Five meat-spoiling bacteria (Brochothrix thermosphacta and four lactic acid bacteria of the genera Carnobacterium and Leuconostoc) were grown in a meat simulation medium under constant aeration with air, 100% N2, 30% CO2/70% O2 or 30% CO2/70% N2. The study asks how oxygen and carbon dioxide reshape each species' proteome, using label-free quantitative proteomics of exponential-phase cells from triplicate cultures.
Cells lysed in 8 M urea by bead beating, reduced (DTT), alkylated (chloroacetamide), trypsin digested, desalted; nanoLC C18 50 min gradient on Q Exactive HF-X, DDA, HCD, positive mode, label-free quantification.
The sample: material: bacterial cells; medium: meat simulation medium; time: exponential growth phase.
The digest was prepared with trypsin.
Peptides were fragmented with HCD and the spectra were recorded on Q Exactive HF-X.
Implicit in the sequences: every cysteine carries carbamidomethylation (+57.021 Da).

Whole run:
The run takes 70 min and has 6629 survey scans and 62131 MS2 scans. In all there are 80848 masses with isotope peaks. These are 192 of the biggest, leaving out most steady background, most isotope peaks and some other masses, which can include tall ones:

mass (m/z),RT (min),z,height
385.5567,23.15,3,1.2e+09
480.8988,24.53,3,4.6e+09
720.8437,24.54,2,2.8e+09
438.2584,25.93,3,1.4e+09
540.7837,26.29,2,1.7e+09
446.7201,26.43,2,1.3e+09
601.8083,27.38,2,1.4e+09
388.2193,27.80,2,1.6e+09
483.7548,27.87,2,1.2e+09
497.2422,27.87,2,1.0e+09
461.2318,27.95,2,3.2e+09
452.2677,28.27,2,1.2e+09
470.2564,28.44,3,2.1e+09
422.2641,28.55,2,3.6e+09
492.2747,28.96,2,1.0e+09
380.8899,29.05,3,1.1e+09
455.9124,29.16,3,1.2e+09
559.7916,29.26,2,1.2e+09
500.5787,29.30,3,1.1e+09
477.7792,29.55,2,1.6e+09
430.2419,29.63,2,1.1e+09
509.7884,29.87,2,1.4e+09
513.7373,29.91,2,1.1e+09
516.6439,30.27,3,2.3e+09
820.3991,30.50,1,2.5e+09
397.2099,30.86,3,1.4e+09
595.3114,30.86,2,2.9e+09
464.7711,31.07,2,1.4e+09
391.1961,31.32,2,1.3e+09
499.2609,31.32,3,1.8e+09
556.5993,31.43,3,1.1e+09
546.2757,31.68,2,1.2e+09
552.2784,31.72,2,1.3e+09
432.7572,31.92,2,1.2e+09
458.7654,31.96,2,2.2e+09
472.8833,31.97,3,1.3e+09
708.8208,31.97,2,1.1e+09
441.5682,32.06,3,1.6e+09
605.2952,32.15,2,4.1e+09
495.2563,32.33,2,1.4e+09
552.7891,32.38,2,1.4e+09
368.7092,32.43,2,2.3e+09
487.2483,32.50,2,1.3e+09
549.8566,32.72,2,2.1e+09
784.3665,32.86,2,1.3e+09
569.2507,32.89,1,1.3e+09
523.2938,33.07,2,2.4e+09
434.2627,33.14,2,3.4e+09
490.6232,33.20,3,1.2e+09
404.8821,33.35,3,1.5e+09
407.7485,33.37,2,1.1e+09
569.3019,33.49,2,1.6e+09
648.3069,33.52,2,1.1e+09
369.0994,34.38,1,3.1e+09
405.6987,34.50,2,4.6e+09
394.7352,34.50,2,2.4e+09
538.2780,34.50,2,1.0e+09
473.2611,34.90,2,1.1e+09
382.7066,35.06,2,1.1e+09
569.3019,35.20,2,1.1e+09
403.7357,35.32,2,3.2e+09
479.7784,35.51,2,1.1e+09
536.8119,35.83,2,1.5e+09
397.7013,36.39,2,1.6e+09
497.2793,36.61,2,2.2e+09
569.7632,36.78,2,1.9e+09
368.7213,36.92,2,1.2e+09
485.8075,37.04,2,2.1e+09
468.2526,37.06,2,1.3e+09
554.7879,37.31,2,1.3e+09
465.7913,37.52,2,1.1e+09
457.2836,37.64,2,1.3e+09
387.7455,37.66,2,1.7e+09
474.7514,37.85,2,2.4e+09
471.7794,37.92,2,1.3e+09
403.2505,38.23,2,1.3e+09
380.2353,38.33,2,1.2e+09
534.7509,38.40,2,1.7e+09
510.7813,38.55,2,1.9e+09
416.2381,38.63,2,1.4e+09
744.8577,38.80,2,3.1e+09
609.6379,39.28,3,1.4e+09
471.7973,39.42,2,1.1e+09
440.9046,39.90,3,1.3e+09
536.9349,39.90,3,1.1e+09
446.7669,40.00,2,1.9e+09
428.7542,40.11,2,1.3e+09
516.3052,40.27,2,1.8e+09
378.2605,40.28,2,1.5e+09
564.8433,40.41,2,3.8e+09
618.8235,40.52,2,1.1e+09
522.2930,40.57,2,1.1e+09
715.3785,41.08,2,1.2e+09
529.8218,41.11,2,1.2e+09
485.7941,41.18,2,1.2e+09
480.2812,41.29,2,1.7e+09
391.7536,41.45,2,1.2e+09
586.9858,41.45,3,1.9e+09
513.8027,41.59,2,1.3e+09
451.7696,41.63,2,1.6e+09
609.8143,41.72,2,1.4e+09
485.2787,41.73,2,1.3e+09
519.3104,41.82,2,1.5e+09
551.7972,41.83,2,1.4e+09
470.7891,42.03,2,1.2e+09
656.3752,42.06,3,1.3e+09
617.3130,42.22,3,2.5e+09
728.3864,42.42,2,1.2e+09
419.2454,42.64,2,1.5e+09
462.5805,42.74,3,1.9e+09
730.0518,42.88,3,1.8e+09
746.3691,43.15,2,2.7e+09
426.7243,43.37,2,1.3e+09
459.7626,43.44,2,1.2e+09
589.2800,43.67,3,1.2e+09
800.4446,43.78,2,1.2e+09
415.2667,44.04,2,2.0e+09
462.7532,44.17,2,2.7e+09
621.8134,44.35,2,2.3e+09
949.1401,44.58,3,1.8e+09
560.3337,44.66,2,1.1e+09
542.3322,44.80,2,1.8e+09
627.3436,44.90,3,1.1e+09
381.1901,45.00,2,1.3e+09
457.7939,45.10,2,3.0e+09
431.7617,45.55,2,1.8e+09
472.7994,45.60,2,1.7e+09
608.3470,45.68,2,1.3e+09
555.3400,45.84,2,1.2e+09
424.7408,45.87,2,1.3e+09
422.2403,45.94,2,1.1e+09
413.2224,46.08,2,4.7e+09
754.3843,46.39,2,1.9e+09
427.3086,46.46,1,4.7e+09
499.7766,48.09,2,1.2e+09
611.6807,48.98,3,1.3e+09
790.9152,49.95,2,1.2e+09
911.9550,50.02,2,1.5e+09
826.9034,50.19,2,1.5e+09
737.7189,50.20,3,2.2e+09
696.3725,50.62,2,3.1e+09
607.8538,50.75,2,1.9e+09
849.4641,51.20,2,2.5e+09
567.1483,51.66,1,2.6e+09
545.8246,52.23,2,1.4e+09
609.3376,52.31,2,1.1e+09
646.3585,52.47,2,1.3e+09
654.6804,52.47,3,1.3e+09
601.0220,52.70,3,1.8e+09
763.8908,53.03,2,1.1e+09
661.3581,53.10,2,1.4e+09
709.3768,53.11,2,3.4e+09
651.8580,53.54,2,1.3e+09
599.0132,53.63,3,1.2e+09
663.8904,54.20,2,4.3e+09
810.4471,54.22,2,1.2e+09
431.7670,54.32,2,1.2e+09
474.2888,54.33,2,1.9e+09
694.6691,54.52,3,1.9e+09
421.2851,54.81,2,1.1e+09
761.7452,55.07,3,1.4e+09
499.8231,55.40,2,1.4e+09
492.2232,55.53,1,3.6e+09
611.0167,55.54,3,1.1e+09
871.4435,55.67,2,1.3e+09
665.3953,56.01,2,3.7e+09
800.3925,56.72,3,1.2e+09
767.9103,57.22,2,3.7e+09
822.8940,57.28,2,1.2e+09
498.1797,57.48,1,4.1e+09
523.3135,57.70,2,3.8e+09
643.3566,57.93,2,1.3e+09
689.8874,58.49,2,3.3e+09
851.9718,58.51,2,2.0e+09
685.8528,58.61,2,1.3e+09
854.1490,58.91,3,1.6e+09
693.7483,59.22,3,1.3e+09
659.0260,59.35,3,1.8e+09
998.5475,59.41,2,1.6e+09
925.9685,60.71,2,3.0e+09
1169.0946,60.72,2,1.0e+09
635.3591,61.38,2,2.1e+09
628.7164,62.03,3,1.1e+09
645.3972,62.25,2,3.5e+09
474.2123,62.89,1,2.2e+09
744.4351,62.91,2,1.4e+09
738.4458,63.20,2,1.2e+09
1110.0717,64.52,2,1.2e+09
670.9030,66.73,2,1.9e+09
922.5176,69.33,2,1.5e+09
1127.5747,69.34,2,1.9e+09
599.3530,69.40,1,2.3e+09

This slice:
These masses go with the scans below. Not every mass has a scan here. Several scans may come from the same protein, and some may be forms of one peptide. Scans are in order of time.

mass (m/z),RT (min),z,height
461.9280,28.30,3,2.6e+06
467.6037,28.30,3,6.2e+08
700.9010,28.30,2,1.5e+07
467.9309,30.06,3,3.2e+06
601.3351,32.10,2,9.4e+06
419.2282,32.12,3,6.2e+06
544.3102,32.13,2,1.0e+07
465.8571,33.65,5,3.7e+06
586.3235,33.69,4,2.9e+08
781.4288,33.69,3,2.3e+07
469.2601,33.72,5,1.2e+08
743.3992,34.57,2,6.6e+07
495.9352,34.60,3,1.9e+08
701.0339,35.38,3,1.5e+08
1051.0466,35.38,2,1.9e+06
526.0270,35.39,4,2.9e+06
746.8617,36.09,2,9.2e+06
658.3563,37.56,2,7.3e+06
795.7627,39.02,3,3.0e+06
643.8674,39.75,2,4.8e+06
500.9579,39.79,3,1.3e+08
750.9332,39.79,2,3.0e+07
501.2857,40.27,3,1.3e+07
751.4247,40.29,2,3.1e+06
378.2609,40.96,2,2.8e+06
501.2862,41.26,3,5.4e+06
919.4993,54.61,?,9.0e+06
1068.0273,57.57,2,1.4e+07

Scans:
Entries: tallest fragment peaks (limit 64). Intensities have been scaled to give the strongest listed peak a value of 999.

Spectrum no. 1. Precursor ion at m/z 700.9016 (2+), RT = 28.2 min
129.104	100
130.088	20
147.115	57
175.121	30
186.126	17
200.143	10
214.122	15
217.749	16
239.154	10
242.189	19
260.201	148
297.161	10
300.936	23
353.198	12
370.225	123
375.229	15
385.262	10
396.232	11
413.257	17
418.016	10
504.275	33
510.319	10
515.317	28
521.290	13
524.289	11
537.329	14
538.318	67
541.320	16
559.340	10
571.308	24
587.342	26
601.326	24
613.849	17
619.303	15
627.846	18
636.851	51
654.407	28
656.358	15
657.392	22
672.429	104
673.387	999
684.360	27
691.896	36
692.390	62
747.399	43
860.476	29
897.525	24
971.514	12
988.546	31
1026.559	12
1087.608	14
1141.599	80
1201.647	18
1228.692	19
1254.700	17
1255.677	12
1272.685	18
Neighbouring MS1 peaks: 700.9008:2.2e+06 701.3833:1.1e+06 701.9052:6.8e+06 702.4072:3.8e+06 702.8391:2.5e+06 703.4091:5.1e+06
Labelled peaks: 147.12: y1 +K; 260.20: y2 +L; 375.23: y3 +D; 504.28: y4 +E; 619.30: y5 +D; 747.40: y6 +K; 860.48: y7 +I; 988.55: y8 +Q; 1087.61: y9 +V; 1201.65: y10 +N; 601.33: y10^2; 1272.69: y11 +A; 636.85: y11^2; 200.14: b2 +KA; 413.26: b4 +NV; 541.32: b5 +Q; 654.41: b6 +I; 897.53: b8 +KD; 1026.56: b9 +E; 1141.60: b10 +D; 571.31: b10^2; 1254.70: b11 +L; 627.85: b11^2; 129.10: y1-H2O; 130.09: y1-NH3; 242.19: y2-H2O; 971.51: y8-NH3; 1255.68: y11-NH3; 297.16: b3-NH3; 396.23: b4-NH3; 524.29: b5-NH3; 385.26: a4; 691.90: prec-H2O^2; 692.39: prec-NH3^2
Potential peptides: {"KANVQIKDEDLK": 0.99}
Protein: Foldase protein PrsA (prsA, A0AAW9K2S6)

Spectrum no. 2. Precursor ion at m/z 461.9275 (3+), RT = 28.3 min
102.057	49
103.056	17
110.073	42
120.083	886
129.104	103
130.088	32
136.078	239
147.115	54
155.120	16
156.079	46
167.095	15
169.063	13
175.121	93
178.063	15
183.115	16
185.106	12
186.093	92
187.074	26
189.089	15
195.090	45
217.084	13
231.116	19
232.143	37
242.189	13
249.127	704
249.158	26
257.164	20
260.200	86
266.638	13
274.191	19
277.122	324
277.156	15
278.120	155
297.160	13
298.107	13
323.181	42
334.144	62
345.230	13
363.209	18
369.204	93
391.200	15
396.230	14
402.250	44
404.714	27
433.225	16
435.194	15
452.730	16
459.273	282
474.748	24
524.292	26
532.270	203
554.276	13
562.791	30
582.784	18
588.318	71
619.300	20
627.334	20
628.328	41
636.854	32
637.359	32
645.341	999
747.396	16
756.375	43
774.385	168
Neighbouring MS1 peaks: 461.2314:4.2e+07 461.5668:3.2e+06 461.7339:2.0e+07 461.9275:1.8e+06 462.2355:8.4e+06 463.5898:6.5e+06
Labelled peaks: none made
Potential peptides: none found

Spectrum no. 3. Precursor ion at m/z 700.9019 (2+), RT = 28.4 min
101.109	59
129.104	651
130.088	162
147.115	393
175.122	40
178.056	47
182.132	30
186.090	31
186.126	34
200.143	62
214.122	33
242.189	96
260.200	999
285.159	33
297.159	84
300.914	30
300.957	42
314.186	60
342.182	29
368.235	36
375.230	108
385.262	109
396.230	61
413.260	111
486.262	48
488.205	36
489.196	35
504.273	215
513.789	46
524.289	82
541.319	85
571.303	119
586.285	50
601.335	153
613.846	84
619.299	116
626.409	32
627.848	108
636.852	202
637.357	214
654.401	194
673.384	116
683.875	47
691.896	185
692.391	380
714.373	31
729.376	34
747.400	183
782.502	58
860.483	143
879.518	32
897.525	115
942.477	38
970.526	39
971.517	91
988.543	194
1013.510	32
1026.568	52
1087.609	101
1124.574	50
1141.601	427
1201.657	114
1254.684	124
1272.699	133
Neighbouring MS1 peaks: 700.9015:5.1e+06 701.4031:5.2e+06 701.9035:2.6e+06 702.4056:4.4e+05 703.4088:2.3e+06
The same precursor as scan 1 and at about the same time. Shared peaks include scan 1's y6, y7, y8, y9, y10, y10^2, y11 and y11^2.
Labelled peaks: 147.12: y1 +K; 260.20: y2 +L; 375.23: y3 +D; 504.27: y4 +E; 619.30: y5 +D; 747.40: y6 +K; 860.48: y7 +I; 988.54: y8 +Q; 1087.61: y9 +V; 1201.66: y10 +N; 601.34: y10^2; 1272.70: y11 +A; 636.85: y11^2; 200.14: b2 +KA; 314.19: b3 +N; 413.26: b4 +V; 541.32: b5 +Q; 654.40: b6 +I; 782.50: b7 +K; 897.53: b8 +D; 1026.57: b9 +E; 513.79: b9^2; 1141.60: b10 +D; 571.30: b10^2; 1254.68: b11 +L; 627.85: b11^2; 129.10: y1-H2O; 130.09: y1-NH3; 242.19: y2-H2O; 486.26: y4-H2O; 970.53: y8-H2O; 971.52: y8-NH3; 182.13: b2-H2O; 297.16: b3-NH3; 396.23: b4-NH3; 524.29: b5-NH3; 879.52: b8-H2O; 1124.57: b10-NH3; 101.11: a1; 385.26: a4; 626.41: a6; 691.90: prec-H2O^2; 692.39: prec-NH3^2; 186.09: AN internal; 186.13: NV-CO internal; 214.12: NV internal; 285.16: ANV internal; 342.18: NVQ internal; 488.21: KDED internal; 637.36: y11^2+i
Potential peptides: {"KANVQIKDEDLK": 0.99}
Protein: Foldase protein PrsA (prsA, A0AAW9K2S6)

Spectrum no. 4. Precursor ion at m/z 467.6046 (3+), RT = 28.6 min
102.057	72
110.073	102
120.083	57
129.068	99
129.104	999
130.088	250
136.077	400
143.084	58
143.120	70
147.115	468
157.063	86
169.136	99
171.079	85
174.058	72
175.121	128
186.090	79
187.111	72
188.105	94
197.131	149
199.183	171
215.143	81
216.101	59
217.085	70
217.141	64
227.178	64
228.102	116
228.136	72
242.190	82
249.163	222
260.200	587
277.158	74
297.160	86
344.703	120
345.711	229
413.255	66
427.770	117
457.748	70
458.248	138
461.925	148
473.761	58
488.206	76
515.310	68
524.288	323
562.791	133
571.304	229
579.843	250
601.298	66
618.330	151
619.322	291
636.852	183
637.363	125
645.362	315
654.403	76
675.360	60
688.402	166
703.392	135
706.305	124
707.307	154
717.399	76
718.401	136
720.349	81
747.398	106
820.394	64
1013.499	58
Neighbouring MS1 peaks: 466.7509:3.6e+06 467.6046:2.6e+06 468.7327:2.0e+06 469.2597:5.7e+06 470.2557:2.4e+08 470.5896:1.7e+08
Same neutral mass as scan 3, in a different charge state and at about the same time. Shared peaks include scan 3's b4, b6, b10^2, y1, y2, y6 and y11^2.
Labelled peaks: 147.12: y1 +K; 260.20: y2 +L; 747.40: y6; 636.85: y11^2; 413.26: b4; 654.40: b6 +QI; 571.30: b10^2; 129.10: y1-H2O; 130.09: y1-NH3; 242.19: y2-H2O; 297.16: b3-NH3; 524.29: b5-NH3; 562.79: b10-NH3^2; 461.93: prec-NH3^3; 488.21: KDED internal; 102.06: imm E
Potential peptides: {"KANVQIKDEDLK": 0.90}
Protein: Foldase protein PrsA (prsA, A0AAW9K2S6)

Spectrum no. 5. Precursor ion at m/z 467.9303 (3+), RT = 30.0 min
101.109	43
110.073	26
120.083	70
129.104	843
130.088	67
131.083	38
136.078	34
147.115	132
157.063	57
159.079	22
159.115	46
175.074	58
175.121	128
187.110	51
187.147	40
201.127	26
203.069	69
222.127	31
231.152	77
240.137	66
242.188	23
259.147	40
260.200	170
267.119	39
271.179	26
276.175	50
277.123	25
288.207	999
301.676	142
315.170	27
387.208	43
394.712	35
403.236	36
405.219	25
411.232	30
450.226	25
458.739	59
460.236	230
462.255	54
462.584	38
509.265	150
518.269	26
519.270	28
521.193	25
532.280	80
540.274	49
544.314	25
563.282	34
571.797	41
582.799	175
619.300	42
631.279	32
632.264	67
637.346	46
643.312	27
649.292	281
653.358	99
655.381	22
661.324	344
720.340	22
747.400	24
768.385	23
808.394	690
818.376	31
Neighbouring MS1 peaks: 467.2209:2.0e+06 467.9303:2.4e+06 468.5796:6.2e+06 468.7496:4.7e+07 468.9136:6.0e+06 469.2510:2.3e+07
Compared with scan 4, this peptide measures about 0.98 Da heavier. Shared peaks include scan 4's y1, y2 and y6. Shifted by that mass, divided by the ion's charge: scan 4's b6 to 655.38, b10^2 to 571.80, y11^2 to 637.35.
Labelled peaks: 147.12: y1 +K; 260.20: y2 +L; 619.30: y5 +DED; 747.40: y6 +K; 544.31: y9^2 +VQI; 637.35: y11^2 +AN(+0.98); 315.17: b3 +KAN(+0.98); 655.38: b6 +VQI; 571.80: b10^2; 129.10: y1-H2O; 130.09: y1-NH3; 242.19: y2-H2O; 563.28: b10-NH3^2; 101.11: a1; 462.26: prec-NH3^3
Potential peptides: {"KAN(+0.98)VQIKDEDLK": 0.75}
Protein: Foldase protein PrsA (prsA, A0AAW9K2S6), if the peptide is right

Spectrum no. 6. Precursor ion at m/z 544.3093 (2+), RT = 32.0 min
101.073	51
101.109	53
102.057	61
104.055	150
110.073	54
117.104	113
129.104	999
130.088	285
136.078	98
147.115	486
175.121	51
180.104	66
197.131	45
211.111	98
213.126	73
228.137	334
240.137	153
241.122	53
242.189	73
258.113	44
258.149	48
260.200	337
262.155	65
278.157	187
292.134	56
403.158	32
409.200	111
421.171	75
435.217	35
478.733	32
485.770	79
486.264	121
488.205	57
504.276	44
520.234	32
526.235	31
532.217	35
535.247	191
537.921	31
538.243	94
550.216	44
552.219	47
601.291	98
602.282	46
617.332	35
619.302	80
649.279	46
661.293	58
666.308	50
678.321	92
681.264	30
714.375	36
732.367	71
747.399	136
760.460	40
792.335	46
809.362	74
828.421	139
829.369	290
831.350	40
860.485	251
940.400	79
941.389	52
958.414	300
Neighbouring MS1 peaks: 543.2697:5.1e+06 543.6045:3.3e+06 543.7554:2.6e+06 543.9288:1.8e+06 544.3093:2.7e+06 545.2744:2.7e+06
Against scan 1, the neutral mass is about 313.18 Da lighter. Recurring here: that scan's y1, y2, y4, y5, y6 and y7. Moved by the same mass: scan 1's b5 to 228.14 (b2 here), b10 to 828.42 (b7 here).
Labelled peaks: 147.12: y1 +K; 260.20: y2 +L; 504.28: y4 +ED; 619.30: y5 +D; 747.40: y6 +K; 860.49: y7 +I; 228.14: b2 +VQ; 828.42: b7; 129.10: y1-H2O; 130.09: y1-NH3; 242.19: y2-H2O; 486.26: y4-H2O; 601.29: y5-H2O; 485.77: y8-H2O^2; 211.11: b2-NH3; 488.21: KDED internal; 101.07: imm Q; 101.11: imm K; 102.06: imm E
Potential peptides: {"VQIKDEDLK": 0.99}
Protein: Foldase protein PrsA (prsA, A0AAW9K2S6)

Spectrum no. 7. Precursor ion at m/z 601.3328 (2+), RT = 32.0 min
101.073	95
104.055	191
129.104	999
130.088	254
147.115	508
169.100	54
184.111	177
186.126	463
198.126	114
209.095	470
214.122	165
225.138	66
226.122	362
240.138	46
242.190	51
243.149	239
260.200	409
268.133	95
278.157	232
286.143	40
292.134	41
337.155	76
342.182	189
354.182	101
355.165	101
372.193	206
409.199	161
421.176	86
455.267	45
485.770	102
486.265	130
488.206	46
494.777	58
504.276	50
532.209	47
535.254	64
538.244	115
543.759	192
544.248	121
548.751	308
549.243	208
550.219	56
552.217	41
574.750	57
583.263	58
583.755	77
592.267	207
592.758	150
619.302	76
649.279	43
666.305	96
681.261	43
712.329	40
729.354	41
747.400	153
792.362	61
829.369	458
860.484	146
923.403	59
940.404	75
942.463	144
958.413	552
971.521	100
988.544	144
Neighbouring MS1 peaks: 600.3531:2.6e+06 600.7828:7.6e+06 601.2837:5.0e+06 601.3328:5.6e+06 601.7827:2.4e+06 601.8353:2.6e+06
Relative to scan 6, this peptide measures about 114.05 Da heavier. The two peak together, so the shorter may have broken off the longer in the ion source. The peaks in common include that scan's y1, y2, y4, y5, y6 and y7. Shifted by that mass: scan 6's b2 to 342.18 (b3 here), b7 to 942.46 (b8 here).
Labelled peaks: 147.12: y1 +K; 260.20: y2 +L; 504.28: y4 +ED; 619.30: y5 +D; 747.40: y6 +K; 860.48: y7 +I; 988.54: y8 +Q; 494.78: y8^2; 214.12: b2 +NV; 342.18: b3 +Q; 455.27: b4 +I; 942.46: b8; 129.10: y1-H2O; 130.09: y1-NH3; 242.19: y2-H2O; 486.27: y4-H2O; 971.52: y8-NH3; 485.77: y8-H2O^2; 186.13: a2; 488.21: KDED internal; 101.07: imm Q
Potential peptides: {"NVQIKDEDLK": 0.99}
Protein: Foldase protein PrsA (prsA, A0AAW9K2S6)

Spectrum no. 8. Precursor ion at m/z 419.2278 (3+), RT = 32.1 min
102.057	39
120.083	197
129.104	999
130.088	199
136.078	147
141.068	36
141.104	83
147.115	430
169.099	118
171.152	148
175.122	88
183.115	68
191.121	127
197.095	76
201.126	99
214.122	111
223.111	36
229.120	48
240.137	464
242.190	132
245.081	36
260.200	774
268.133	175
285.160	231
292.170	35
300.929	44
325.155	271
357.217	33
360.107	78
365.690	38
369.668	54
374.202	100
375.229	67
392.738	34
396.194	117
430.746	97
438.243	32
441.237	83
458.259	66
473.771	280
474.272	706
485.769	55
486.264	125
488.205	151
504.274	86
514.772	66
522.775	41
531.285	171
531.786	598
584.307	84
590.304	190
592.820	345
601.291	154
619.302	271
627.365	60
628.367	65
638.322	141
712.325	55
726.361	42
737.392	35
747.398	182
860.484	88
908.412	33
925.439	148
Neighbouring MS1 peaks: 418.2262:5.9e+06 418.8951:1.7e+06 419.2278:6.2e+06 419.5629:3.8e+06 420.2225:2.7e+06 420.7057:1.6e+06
Compared with scan 7, this peptide measures about 54.01 Da heavier. The two peak together, so the shorter may have broken off the longer in the ion source. The peaks in common include that scan's y1, y2, y4, y5, y6 and y7. Moved by the same mass: that scan's b3 to 396.19 (b4 here).
Labelled peaks: 147.12: y1 +K; 260.20: y2 +L; 375.23: y3 +D; 504.27: y4 +E; 619.30: y5 +D; 747.40: y6 +K; 374.20: y6^2; 860.48: y7 +I; 430.75: y7^2; 486.26: y8^2 +Q(-17.03); 592.82: y10^2 +NV; 285.16: b3 +ANV; 396.19: b4 +Q(-17.03); 129.10: y1-H2O; 130.09: y1-NH3; 242.19: y2-H2O; 357.22: y3-H2O; 601.29: y5-H2O; 365.69: y6-NH3^2; 584.31: y10-NH3^2; 268.13: b3-NH3; 325.16: NVQ(-17.03) internal; 360.11: DED internal; 438.24: NVQ(-17.03)I internal; 488.21: KDED internal; 102.06: imm E
Potential peptides: {"ANVQ(-17.03)IKDEDLK": 0.55, "AN(-17.03)VQIKDEDLK": 0.30}
Too few site-determining ions to place the modification firmly.
Protein: Foldase protein PrsA (prsA, A0AAW9K2S6)

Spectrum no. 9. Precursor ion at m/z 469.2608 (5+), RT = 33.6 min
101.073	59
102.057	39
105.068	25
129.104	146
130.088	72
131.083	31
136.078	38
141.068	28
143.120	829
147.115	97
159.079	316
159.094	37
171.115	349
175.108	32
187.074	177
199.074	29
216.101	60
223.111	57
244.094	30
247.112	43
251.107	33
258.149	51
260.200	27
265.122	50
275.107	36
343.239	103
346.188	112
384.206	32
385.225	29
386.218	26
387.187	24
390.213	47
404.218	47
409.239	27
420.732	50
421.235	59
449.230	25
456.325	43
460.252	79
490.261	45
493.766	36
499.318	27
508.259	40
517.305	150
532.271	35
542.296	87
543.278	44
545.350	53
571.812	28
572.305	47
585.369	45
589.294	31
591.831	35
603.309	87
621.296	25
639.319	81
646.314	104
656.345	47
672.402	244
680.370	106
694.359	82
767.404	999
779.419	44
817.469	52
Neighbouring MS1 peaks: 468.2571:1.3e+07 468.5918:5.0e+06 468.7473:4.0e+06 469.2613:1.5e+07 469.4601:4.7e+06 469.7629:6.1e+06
Labelled peaks: 147.12: y1 +K; 260.20: y2 +I; 817.47: y7; 409.24: y7^2; 543.28: b5; 493.77: b9^2; 542.30: b10^2 +P; 591.83: b11^2 +V; 129.10: y1-H2O; 130.09: y1-NH3; 571.81: y10-H2O^2; 572.31: y10-NH3^2; 420.73: b8-NH3^2; 101.07: imm Q; 102.06: imm E; 136.08: imm Y
Potential peptides: {"LKDGEVSKEPVQSQSGYHIIK": 0.90}
Protein: Foldase protein PrsA (prsA, A0AAW9K2S6)

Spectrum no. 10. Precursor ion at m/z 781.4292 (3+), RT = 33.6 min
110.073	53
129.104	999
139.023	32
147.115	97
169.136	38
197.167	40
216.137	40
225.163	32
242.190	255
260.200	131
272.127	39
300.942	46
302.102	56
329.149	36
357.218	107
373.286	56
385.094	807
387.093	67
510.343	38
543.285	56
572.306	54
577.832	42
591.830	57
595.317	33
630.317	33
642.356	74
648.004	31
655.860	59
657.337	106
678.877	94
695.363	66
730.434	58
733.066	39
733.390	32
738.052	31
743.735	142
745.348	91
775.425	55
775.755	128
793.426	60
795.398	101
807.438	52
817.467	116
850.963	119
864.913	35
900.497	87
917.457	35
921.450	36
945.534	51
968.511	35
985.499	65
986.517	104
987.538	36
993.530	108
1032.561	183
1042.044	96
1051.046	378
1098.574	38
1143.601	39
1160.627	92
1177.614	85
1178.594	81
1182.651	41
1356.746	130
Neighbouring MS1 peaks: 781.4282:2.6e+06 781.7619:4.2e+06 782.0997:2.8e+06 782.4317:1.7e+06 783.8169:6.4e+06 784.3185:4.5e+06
Same neutral mass as scan 9, in a different charge state and at about the same time. Recurring here: that scan's b5, b11^2, y1, y2 and y7.
Labelled peaks: 147.12: y1 +K; 260.20: y2 +I; 373.29: y3 +I; 510.34: y4 +H; 730.43: y6 +GY; 817.47: y7 +S; 945.53: y8 +Q; 1032.56: y9 +S; 1160.63: y10 +Q; 1356.75: y12 +PV; 678.88: y12^2; 850.96: y15^2 +SKE; 900.50: y16^2 +V; 993.53: y18^2 +GE; 1051.05: y19^2 +D; 743.74: y20^3 +K; 242.19: b2 +LK; 357.22: b3 +D; 543.29: b5 +GE; 642.36: b6 +V; 1182.65: b11; 591.83: b11^2; 655.86: b12^2 +Q; 985.50: b18^2; 1042.04: b19^2 +I; 1098.57: b20^2 +I; 129.10: y1-H2O; 1143.60: y10-NH3; 572.31: y10-NH3^2; 225.16: b2-NH3; 968.51: b9-H2O; 775.43: prec-H2O^3; 775.76: prec-NH3^3; 216.14: SK internal; 302.10: DGE internal; 110.07: imm H
Potential peptides: {"LKDGEVSKEPVQSQSGYHIIK": 0.99}
Protein: Foldase protein PrsA (prsA, A0AAW9K2S6)

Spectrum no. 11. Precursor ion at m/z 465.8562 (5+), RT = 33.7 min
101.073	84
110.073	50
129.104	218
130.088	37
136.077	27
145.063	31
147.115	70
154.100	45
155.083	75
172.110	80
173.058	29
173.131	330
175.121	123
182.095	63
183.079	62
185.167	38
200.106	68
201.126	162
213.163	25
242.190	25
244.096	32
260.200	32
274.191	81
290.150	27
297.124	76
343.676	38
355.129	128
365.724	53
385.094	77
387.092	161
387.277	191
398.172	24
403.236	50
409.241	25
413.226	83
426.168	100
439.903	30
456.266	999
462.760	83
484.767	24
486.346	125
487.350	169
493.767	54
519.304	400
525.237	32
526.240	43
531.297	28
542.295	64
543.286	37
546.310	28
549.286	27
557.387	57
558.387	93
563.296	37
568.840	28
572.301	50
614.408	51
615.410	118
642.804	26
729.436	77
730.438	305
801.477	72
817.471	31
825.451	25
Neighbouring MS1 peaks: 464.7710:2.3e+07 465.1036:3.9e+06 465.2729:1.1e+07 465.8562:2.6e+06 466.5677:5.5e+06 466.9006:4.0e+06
Labelled peaks: 147.12: y1 +K; 260.20: y2 +I; 730.44: y6; 365.72: y6^2; 817.47: y7 +S; 409.24: y7^2; 572.30: y10^2 +Q(-17.03)SQ; 242.19: b2 +LK; 543.29: b5 +DGE; 493.77: b9^2; 542.30: b10^2 +P; 129.10: y1-H2O; 130.09: y1-NH3; 563.30: y10-H2O^2; 484.77: b9-H2O^2; 101.07: imm Q; 110.07: imm H; 136.08: imm Y
Potential peptides: {"LKDGEVSKEPVQ(-17.03)SQSGYHIIK": 0.20, "LKDGEVSKEPVQSQ(-17.03)SGYHIIK": 0.20}
Too few site-determining ions to place the modification firmly.
Protein: Foldase protein PrsA (prsA, A0AAW9K2S6), if the peptide is right

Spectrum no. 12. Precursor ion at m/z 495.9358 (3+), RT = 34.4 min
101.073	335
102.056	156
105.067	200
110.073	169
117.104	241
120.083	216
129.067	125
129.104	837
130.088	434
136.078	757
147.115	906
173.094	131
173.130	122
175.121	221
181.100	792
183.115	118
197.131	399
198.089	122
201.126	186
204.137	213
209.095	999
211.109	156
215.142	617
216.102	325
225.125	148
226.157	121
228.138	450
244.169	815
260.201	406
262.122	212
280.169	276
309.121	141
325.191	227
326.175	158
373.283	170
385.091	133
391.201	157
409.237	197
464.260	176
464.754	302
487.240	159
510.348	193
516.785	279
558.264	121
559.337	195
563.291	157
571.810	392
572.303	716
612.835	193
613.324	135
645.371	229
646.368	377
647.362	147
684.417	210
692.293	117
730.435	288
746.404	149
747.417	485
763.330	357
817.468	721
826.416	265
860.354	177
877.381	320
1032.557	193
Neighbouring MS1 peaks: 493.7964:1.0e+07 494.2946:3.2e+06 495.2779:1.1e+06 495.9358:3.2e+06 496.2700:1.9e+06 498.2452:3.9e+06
Compared with scan 10, the neutral mass is about 856.48 Da lighter. Recurring here: that scan's y1, y2, y3, y4, y6, y7 and y9. Moved by the same mass: scan 10's b11 to 326.18 (b3 here).
Labelled peaks: 147.12: y1 +K; 260.20: y2 +I; 373.28: y3 +I; 510.35: y4 +H; 730.44: y6 +GY; 817.47: y7 +S; 409.24: y7^2; 1032.56: y9 +SQ; 516.79: y9^2; 326.18: b3 +EPV; 129.10: y1-H2O; 130.09: y1-NH3; 464.26: y8-H2O^2; 464.75: y8-NH3^2; 571.81: y10-H2O^2; 572.30: y10-NH3^2; 209.10: b2-H2O; 102.06: a1; 325.19: PVQ internal; 101.07: imm Q; 110.07: imm H; 136.08: imm Y
Potential peptides: {"EPVQSQSGYHIIK": 0.99}
Protein: Foldase protein PrsA (prsA, A0AAW9K2S6)

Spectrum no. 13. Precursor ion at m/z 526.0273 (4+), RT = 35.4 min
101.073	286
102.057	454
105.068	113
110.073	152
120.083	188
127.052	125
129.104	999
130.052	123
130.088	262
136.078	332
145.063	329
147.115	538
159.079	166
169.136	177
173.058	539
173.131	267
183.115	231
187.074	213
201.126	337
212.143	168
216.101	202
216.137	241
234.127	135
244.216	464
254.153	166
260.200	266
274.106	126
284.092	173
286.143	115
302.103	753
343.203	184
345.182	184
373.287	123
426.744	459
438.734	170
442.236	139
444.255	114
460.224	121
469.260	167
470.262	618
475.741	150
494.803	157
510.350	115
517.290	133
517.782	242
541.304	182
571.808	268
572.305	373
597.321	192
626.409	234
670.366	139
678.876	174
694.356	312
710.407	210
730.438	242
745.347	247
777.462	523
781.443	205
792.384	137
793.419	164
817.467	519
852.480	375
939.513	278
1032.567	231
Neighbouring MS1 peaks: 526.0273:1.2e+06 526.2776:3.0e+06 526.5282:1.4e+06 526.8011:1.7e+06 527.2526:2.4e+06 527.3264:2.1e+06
Compared with scan 10, this peptide measures about 241.19 Da lighter. Shared peaks include that scan's y1, y2, y3, y4, y6, y7, y9 and y12^2. Moved by the same mass: scan 10's b5 to 302.10 (b3 here).
Labelled peaks: 147.12: y1 +K; 260.20: y2 +I; 373.29: y3 +I; 510.35: y4 +H; 730.44: y6 +GY; 817.47: y7 +S; 1032.57: y9 +SQ; 678.88: y12^2 +PVQ; 173.06: b2 +DG; 302.10: b3 +E; 745.35: b7; 129.10: y1-H2O; 130.09: y1-NH3; 571.81: y10-H2O^2; 572.31: y10-NH3^2; 670.37: y12-NH3^2; 284.09: b3-H2O; 145.06: a2; 274.11: a3; 286.14: GEV internal; 345.18: SKE internal; 442.24: SKEP internal; 444.26: EVSK internal; 101.07: imm Q; 102.06: imm E; 110.07: imm H; 136.08: imm Y
Potential peptides: {"DGEVSKEPVQSQSGYHIIK": 0.99}
Protein: Foldase protein PrsA (prsA, A0AAW9K2S6)

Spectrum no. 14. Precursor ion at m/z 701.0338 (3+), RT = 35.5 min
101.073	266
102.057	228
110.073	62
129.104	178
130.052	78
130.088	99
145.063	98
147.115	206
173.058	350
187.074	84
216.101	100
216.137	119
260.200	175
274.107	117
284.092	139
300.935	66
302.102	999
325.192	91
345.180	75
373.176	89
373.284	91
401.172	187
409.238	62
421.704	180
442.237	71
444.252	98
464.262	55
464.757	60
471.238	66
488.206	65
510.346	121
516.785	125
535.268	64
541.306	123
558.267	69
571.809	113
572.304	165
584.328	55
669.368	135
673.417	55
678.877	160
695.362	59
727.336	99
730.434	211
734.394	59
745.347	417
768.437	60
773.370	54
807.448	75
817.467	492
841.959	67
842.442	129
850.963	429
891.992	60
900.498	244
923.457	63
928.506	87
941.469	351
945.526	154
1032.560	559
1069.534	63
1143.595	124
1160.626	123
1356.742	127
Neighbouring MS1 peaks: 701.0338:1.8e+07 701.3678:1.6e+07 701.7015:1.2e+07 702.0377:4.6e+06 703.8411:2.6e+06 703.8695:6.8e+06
The same neutral mass as scan 13, at another charge and at about the same time. Shared peaks include that scan's y1, y2, y3, y4, y6, y7, y9 and y12^2.
Labelled peaks: 147.12: y1 +K; 260.20: y2 +I; 373.28: y3 +I; 510.35: y4 +H; 673.42: y5 +Y; 730.43: y6 +G; 817.47: y7 +S; 409.24: y7^2; 945.53: y8 +Q; 1032.56: y9 +S; 516.79: y9^2; 1160.63: y10 +Q; 1356.74: y12 +PV; 678.88: y12^2; 807.45: y14^2 +KE; 850.96: y15^2 +S; 900.50: y16^2 +V; 173.06: b2 +DG; 302.10: b3 +E; 401.17: b4 +V; 488.21: b5 +S; 745.35: b7 +KE; 373.18: b7^2; 421.70: b8^2 +P; 941.47: b9 +V; 471.24: b9^2; 1069.53: b10 +Q; 535.27: b10^2; 129.10: y1-H2O; 130.09: y1-NH3; 928.51: y8-NH3; 464.26: y8-H2O^2; 464.76: y8-NH3^2; 1143.60: y10-NH3; 571.81: y10-H2O^2; 572.30: y10-NH3^2; 734.39: y13-H2O^2; 841.96: y15-H2O^2; 842.44: y15-NH3^2; 891.99: y16-NH3^2; 284.09: b3-H2O; 727.34: b7-H2O; 923.46: b9-H2O; 145.06: a2; 274.11: a3; 695.36: prec-NH3^3; 187.07: GE internal; 216.10: QS internal; 216.14: SK internal; 325.19: PVQ internal; 345.18: SKE internal; 442.24: SKEP internal; 444.25: EVSK internal; 101.07: imm Q; 102.06: imm E; 110.07: imm H
Potential peptides: {"DGEVSKEPVQSQSGYHIIK": 0.99}
Protein: Foldase protein PrsA (prsA, A0AAW9K2S6)

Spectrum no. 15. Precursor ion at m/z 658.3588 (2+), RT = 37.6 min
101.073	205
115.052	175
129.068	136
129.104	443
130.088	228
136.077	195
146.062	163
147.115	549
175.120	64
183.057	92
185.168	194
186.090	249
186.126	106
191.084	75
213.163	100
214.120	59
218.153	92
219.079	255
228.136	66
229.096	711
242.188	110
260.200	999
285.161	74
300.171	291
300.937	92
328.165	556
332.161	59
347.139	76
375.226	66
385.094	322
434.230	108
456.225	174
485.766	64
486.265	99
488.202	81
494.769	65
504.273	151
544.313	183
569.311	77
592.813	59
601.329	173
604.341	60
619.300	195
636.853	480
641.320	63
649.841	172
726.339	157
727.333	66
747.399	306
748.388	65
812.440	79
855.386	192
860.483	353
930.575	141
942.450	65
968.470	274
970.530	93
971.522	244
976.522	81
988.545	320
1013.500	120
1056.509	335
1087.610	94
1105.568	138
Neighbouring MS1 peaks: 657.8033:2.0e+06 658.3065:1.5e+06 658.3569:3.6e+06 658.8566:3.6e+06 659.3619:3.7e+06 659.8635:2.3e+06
Against scan 1, this peptide measures about 85.09 Da lighter. The peaks in common include that scan's y3, y4, y5, y6, y7, y8, y9 and y10^2. Shifted by that mass: scan 1's b4 to 328.17 (b3 here), b5 to 456.23 (b4 here), b6 to 569.31 (b5 here), b8 to 812.44 (b7 here), b10 to 1056.51 (b9 here).
Labelled peaks: 147.12: y1 +K; 260.20: y2 +L; 375.23: y3 +D; 504.27: y4 +E; 619.30: y5 +D; 747.40: y6 +K; 860.48: y7 +I; 988.55: y8 +Q; 494.77: y8^2; 1087.61: y9 +V; 544.31: y9^2; 601.33: y10^2 +N; 115.05: b1 +(+43.01)-A; 229.10: b2 +N; 328.17: b3 +V; 456.23: b4 +Q; 569.31: b5 +I; 812.44: b7 +KD; 1056.51: b9 +ED; 129.10: y1-H2O; 130.09: y1-NH3; 242.19: y2-H2O; 486.27: y4-H2O; 970.53: y8-H2O; 971.52: y8-NH3; 485.77: y8-H2O^2; 592.81: y10-NH3^2; 300.17: a3; 649.84: prec-NH3^2; 186.13: NV-CO internal; 214.12: NV internal; 228.14: VQ internal; 488.20: KDED internal; 101.07: imm Q
Potential peptides: {"(+43.01)-ANVQIKDEDLK": 0.90}
Protein: Foldase protein PrsA (prsA, A0AAW9K2S6)

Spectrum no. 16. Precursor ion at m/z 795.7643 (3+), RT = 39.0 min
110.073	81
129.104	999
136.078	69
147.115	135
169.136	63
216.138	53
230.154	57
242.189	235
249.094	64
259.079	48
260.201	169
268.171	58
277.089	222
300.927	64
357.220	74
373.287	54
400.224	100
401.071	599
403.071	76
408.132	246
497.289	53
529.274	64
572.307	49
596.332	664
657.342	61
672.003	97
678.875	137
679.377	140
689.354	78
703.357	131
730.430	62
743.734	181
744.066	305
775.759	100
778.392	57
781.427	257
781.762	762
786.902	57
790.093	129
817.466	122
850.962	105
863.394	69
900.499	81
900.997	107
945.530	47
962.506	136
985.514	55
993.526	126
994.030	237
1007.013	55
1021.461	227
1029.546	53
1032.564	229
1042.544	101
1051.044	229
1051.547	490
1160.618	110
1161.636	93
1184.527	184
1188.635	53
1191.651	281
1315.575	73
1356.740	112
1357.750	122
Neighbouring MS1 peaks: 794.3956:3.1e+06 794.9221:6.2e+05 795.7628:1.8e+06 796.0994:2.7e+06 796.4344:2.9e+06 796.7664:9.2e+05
Against scan 9, the neutral mass is about 43.00 Da heavier. The peaks in common include scan 9's y1, y2 and y7.
Labelled peaks: 147.12: y1 +K; 260.20: y2 +I; 373.29: y3 +I; 730.43: y6 +GYH; 817.47: y7 +S; 945.53: y8 +Q; 1032.56: y9 +S; 1160.62: y10 +Q; 1356.74: y12 +PV; 678.88: y12^2; 850.96: y15^2 +SKE; 900.50: y16^2 +V; 993.53: y18^2 +GE; 1051.04: y19^2 +D; 743.73: y20^3 +K; 400.22: b3 +(+43.01)-LKD; 1029.55: b9; 242.19: y2-H2O; 572.31: y10-NH3^2; 1042.54: y19-NH3^2; 268.17: b2-NH3; 129.10: a1; 790.09: prec-NH3^3; 110.07: imm H; 136.08: imm Y; 679.38: y12^2+i; 744.07: y20^3+i; 901.00: y16^2+i; 994.03: y18^2+i; 1051.55: y19^2+i; 1357.75: y12+i
Potential peptides: {"(+43.01)-LKDGEVSKEPVQSQSGYHIIK": 0.85}
Protein: Foldase protein PrsA (prsA, A0AAW9K2S6)

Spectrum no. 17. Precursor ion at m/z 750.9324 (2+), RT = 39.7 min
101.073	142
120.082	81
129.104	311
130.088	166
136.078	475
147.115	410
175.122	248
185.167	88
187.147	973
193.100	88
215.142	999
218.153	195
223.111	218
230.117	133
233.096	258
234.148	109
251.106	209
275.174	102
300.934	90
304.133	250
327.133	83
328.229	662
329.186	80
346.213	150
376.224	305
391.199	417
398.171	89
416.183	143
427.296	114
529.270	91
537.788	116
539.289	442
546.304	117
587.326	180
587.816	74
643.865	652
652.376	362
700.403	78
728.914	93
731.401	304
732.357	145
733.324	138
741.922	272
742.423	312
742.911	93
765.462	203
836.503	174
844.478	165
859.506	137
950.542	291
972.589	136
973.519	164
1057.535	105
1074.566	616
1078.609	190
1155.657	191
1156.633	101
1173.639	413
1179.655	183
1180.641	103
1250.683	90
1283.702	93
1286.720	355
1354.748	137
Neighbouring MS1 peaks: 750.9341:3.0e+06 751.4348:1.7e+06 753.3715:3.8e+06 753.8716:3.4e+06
Labelled peaks: 147.12: y1 +K; 218.15: y2 +A; 346.21: y3 +Q; 844.48: y7; 973.52: y8 +E; 1074.57: y9 +T; 537.79: y9^2; 1173.64: y10 +V; 587.33: y10^2; 1286.72: y11 +L; 643.87: y11^2; 700.40: y12^2 +I; 215.14: b2 +TI; 328.23: b3 +L; 427.30: b4 +V; 1155.66: b10; 1283.70: b11 +Q; 1354.75: b12 +A; 129.10: y1-H2O; 130.09: y1-NH3; 329.19: y3-NH3; 1057.54: y9-NH3; 529.27: y9-NH3^2; 187.15: a2; 741.92: prec-H2O^2; 742.42: prec-NH3^2; 101.07: imm Q
Potential peptides: {"TILVTEIRNDQAK": 0.99}
Protein: Foldase protein PrsA (prsA, A0AAW9K2S6)
Looks chimeric with: YSATQNAIIYTQK (2+), giving 251.11: b2; 275.17: y2; 376.22: y3; 539.29: y4; 652.38: y5; 765.46: y6; 836.50: y7; 950.54: y8; 1078.61: y9; 1179.66: y10; 1250.68: y11

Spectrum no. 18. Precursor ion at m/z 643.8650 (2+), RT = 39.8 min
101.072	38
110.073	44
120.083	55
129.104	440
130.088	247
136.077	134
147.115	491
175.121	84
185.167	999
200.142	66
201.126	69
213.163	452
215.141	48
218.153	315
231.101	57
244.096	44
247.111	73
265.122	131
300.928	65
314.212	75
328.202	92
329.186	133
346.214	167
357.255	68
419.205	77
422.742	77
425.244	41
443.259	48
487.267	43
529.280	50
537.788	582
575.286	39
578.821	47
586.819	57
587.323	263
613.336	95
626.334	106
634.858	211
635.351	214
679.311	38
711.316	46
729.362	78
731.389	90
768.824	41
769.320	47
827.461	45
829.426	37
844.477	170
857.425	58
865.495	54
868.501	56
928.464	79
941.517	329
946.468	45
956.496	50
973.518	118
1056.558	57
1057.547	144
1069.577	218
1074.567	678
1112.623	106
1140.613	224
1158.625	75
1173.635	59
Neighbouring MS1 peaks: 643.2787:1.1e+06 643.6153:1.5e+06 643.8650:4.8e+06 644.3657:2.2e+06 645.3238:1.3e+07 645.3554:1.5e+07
Relative to scan 17, this peptide measures about 214.13 Da lighter. Shared peaks include scan 17's y2, y3, y7, y8, y9, y9^2, y10 and y10^2. Shifted by that mass: that scan's b4 to 213.16 (b2 here), b10 to 941.52 (b8 here), b11 to 1069.58 (b9 here), b12 to 1140.61 (b10 here).
Labelled peaks: 147.12: y1 +K; 218.15: y2 +A; 346.21: y3 +Q; 575.29: y5 +ND; 731.39: y6 +R; 844.48: y7 +I; 422.74: y7^2; 973.52: y8 +E; 487.27: y8^2; 1074.57: y9 +T; 537.79: y9^2; 1173.64: y10 +V; 587.32: y10^2; 213.16: b2 +LV; 314.21: b3 +T; 443.26: b4 +E; 941.52: b8; 1069.58: b9 +Q; 1140.61: b10 +A; 129.10: y1-H2O; 130.09: y1-NH3; 200.14: y2-H2O; 201.13: y2-NH3; 328.20: y3-H2O; 329.19: y3-NH3; 956.50: y8-NH3; 1056.56: y9-H2O; 1057.55: y9-NH3; 529.28: y9-NH3^2; 425.24: b4-H2O; 185.17: a2; 1112.62: a10; 634.86: prec-H2O^2; 635.35: prec-NH3^2; 231.10: TE internal; 244.10: DQ internal; 101.07: imm Q
Potential peptides: {"LVTEIRNDQAK": 0.99}
Protein: Foldase protein PrsA (prsA, A0AAW9K2S6)

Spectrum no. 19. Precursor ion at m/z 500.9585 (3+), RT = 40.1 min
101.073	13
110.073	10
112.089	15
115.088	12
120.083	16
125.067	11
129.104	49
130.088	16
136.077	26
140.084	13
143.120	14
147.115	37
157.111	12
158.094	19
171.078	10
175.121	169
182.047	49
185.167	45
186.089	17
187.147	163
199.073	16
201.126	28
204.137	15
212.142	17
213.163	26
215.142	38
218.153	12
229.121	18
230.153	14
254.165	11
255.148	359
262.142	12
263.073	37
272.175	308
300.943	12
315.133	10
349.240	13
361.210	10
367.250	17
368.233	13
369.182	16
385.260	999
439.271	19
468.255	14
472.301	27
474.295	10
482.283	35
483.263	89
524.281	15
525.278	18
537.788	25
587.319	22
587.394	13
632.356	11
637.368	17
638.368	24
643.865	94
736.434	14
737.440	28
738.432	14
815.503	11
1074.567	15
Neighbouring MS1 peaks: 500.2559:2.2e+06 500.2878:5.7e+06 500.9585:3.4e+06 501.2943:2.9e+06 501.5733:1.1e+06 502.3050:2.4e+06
Same neutral mass as scan 17, at another charge and at about the same time. Shared peaks include scan 17's b2, y1, y2, y9, y9^2, y10^2 and y11^2.
Labelled peaks: 147.12: y1 +K; 218.15: y2 +A; 1074.57: y9; 537.79: y9^2; 587.32: y10^2 +V; 643.87: y11^2 +L; 215.14: b2 +TI; 129.10: y1-H2O; 130.09: y1-NH3; 201.13: y2-NH3; 187.15: a2; 101.07: imm Q; 112.09: imm R-NH3
Potential peptides: {"TILVTEIRNDQAK": 0.90}
Protein: Foldase protein PrsA (prsA, A0AAW9K2S6)

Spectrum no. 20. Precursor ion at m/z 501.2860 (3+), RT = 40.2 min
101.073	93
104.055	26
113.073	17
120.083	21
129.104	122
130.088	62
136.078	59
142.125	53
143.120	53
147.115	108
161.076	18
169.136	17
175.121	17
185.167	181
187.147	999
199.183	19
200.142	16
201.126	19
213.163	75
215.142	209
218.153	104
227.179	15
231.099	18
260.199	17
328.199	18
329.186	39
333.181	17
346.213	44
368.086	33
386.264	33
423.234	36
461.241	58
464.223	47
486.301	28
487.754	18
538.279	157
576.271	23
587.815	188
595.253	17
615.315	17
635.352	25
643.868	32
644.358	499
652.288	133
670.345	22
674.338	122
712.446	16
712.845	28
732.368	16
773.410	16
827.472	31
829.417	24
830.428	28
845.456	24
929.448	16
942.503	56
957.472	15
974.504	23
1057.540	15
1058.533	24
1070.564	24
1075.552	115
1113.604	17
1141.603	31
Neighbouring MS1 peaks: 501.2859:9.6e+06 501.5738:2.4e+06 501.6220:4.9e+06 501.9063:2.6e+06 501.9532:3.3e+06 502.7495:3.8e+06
Against scan 19, the neutral mass is about 0.98 Da heavier. The peaks in common include scan 19's b2, y1 and y2. Moved by the same mass, divided by the ion's charge: scan 19's y9 to 1075.55, y9^2 to 538.28, y10^2 to 587.82, y11^2 to 644.36.
Labelled peaks: 147.12: y1 +K; 218.15: y2 +A; 346.21: y3 +Q; 461.24: y4 +D; 576.27: y5 +N(+0.98); 732.37: y6 +R; 845.46: y7 +I; 423.23: y7^2; 974.50: y8 +E; 487.75: y8^2; 1075.55: y9 +T; 538.28: y9^2; 587.82: y10^2 +V; 644.36: y11^2 +L; 215.14: b2 +TI; 129.10: y1-H2O; 130.09: y1-NH3; 200.14: y2-H2O; 201.13: y2-NH3; 329.19: y3-NH3; 957.47: y8-NH3; 1057.54: y9-H2O; 1058.53: y9-NH3; 635.35: y11-H2O^2; 187.15: a2; 185.17: LV-CO internal; 199.18: IL-CO internal; 213.16: LV internal; 227.18: IL internal; 231.10: TE internal; 101.07: imm Q
Potential peptides: {"TILVTEIRN(+0.98)DQAK": 0.99}
Protein: Foldase protein PrsA (prsA, A0AAW9K2S6)

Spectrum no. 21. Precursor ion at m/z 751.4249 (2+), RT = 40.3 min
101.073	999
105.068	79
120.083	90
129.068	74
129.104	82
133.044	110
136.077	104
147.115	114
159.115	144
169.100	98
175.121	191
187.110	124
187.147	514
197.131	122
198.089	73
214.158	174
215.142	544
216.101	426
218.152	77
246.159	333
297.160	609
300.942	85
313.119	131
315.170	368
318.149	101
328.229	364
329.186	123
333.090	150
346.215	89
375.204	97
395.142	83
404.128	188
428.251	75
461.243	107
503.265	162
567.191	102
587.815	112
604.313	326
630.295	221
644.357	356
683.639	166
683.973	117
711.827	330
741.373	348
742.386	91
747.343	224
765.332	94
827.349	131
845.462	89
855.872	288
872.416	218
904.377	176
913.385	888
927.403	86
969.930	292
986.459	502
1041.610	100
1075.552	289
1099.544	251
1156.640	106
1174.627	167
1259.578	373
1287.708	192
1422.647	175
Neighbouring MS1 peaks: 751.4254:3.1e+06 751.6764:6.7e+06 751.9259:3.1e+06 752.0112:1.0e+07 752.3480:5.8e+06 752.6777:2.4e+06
Same neutral mass as scan 20, in a different charge state and at about the same time. The peaks in common include scan 20's y1, y2, y3, y4, y7, y9, y10^2 and y11^2.
Labelled peaks: 147.12: y1 +K; 218.15: y2 +A; 346.22: y3 +Q; 461.24: y4 +D; 845.46: y7 +IRN(+0.98); 1075.55: y9 +TE; 1174.63: y10 +V; 587.82: y10^2; 1287.71: y11 +L; 644.36: y11^2; 215.14: b2 +TI; 328.23: b3 +L; 1041.61: b9; 1156.64: b10 +D; 129.10: y1-H2O; 329.19: y3-NH3; 197.13: b2-H2O; 187.15: a2; 101.07: imm Q
Potential peptides: {"TILVTEIRN(+0.98)DQAK": 0.98}
Protein: Foldase protein PrsA (prsA, A0AAW9K2S6)

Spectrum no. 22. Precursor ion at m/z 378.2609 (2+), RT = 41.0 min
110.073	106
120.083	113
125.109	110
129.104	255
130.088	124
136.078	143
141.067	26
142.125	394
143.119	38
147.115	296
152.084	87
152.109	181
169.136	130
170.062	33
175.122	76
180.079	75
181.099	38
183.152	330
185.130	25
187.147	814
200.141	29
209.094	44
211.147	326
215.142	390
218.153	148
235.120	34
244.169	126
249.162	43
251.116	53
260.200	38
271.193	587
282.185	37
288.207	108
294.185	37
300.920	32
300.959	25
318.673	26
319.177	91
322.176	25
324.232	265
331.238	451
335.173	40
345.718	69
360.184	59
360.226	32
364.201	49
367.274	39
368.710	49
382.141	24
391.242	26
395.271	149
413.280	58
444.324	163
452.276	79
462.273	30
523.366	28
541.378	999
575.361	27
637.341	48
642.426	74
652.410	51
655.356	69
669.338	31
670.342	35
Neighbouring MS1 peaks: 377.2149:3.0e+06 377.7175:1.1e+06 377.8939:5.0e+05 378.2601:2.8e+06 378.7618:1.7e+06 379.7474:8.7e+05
Labelled peaks: 147.12: y1 +K; 218.15: y2 +A; 331.24: y3 +L; 444.32: y4 +I; 541.38: y5 +P; 271.19: y5^2; 642.43: y6 +T; 215.14: b2 +LT; 129.10: y1-H2O; 130.09: y1-NH3; 200.14: y2-H2O; 294.19: b3-H2O; 187.15: a2; 183.15: PI-CO internal; 185.13: LA internal; 211.15: PI internal; 324.23: PIL internal; 395.27: PILA internal
Potential peptides: {"LTPILAK": 0.99}
Protein: Foldase protein PrsA (prsA, A0AAW9K2S6)

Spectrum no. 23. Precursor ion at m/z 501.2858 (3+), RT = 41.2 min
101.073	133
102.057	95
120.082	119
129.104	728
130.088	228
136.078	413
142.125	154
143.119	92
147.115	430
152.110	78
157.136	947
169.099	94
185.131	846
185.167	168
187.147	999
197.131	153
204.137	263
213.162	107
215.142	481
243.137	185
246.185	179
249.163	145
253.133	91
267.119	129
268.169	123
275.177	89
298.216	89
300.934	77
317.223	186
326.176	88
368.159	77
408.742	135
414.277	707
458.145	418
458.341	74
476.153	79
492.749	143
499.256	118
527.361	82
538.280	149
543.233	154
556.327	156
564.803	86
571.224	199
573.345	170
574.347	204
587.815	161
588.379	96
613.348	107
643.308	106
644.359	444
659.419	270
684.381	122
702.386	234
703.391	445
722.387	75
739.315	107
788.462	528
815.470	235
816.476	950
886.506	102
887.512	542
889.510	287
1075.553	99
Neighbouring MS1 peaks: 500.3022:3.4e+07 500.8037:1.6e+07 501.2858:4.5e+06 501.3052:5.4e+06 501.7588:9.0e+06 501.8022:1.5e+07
The same neutral mass as scan 21, in a different charge state. The peaks in common include scan 21's b2, y1, y9, y10^2 and y11^2.
Labelled peaks: 147.12: y1 +K; 1075.55: y9; 538.28: y9^2; 587.82: y10^2 +V; 644.36: y11^2 +L; 215.14: b2 +TI; 129.10: y1-H2O; 130.09: y1-NH3; 197.13: b2-H2O; 187.15: a2; 101.07: imm Q; 102.06: imm E
Potential peptides: {"TILVTEIRN(+0.98)DQAK": 0.70, "TILVTEIRNDQ(+0.98)AK": 0.10}
Too few site-determining ions to place the modification firmly.
Protein: Foldase protein PrsA (prsA, A0AAW9K2S6), if the peptide is right

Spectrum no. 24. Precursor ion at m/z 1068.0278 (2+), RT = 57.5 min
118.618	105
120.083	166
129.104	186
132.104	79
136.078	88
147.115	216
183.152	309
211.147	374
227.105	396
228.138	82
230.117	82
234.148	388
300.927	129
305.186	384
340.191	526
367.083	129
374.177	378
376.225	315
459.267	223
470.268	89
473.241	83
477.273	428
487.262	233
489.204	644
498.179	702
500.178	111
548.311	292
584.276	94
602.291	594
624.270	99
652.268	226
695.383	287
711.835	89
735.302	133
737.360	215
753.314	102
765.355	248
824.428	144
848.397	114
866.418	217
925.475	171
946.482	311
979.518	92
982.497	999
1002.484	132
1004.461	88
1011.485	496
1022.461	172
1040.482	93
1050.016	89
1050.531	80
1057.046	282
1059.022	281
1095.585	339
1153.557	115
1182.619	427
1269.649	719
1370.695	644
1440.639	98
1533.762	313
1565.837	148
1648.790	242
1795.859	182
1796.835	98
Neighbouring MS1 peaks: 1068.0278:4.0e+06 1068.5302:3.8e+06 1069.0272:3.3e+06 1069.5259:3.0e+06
Labelled peaks: 147.12: y1 +K; 234.15: y2 +S; 305.19: y3 +A; 376.23: y4 +A; 477.27: y5 +T; 548.31: y6 +A; 695.38: y7 +F; 824.43: y8 +E; 925.48: y9 +T; 982.50: y10 +G; 1095.59: y11 +L; 1182.62: y12 +S; 1269.65: y13 +S; 1370.70: y14 +T; 1533.76: y15 +Y; 1648.79: y16 +D; 1795.86: y17 +F; 1011.49: y19^2 +PE; 211.15: b2 +LP; 340.19: b3 +E; 487.26: b4 +F; 602.29: b5 +D; 765.36: b6 +Y; 1153.56: b10; 129.10: y1-H2O; 459.27: y5-H2O; 1002.48: y19-H2O^2; 584.28: b5-H2O; 848.40: b7-H2O; 1022.46: b9-H2O; 183.15: a2; 737.36: a6; 1059.02: prec-H2O^2; 227.11: PE internal; 230.12: AAS internal; 374.18: PEF internal; 489.20: PEFD internal; 652.27: PEFDY internal; 120.08: imm F; 136.08: imm Y
Potential peptides: {"LPEFDYTSSLGTEFATAASK": 0.99}
Protein: Foldase protein PrsA (prsA, A0AAW9K2S6)

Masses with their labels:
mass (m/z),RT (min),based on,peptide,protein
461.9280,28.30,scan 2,not assigned,-
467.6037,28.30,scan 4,KANVQIKDEDLK,prsA
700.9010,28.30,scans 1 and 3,KANVQIKDEDLK,prsA
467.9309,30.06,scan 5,KAN(+0.98)VQIKDEDLK (uncertain),"prsA, if the peptide is right"
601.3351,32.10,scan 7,NVQIKDEDLK,prsA
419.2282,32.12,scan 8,ANVQ(-17.03)IKDEDLK (site uncertain),prsA
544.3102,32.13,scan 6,VQIKDEDLK,prsA
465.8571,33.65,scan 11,LKDGEVSKEPVQ(-17.03)SQSGYHIIK (only a guess),"prsA, if the peptide is right"
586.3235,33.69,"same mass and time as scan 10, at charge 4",LKDGEVSKEPVQSQSGYHIIK,prsA
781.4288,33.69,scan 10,LKDGEVSKEPVQSQSGYHIIK,prsA
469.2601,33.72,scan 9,LKDGEVSKEPVQSQSGYHIIK,prsA
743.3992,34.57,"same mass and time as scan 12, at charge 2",EPVQSQSGYHIIK,prsA
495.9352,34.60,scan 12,EPVQSQSGYHIIK,prsA
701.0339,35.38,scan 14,DGEVSKEPVQSQSGYHIIK,prsA
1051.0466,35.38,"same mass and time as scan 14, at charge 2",DGEVSKEPVQSQSGYHIIK,prsA
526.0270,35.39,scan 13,DGEVSKEPVQSQSGYHIIK,prsA
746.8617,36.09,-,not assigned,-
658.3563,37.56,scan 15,(+43.01)-ANVQIKDEDLK,prsA
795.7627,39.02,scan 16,(+43.01)-LKDGEVSKEPVQSQSGYHIIK,prsA
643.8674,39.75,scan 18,LVTEIRNDQAK,prsA
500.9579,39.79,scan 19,TILVTEIRNDQAK,prsA
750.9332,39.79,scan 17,TILVTEIRNDQAK,prsA
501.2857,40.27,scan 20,TILVTEIRN(+0.98)DQAK,prsA
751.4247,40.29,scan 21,TILVTEIRN(+0.98)DQAK,prsA
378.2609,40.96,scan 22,LTPILAK,prsA
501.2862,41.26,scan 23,TILVTEIRN(+0.98)DQAK (uncertain),"prsA, if the peptide is right"
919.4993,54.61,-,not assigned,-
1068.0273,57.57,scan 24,LPEFDYTSSLGTEFATAASK,prsA

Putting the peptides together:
- Scans 1, 3, 4, 6, 7, 8, 9, 10, 12, 13, 14, 15, 16, 17, 18, 19, 20, 21, 22 and 24: 11 peptides of Foldase protein PrsA (prsA, A0AAW9K2S6). These scans cover residues 186-226, 245-264 and 268-279 of its 299 residues. Scans 5, 11 and 23 may belong here too.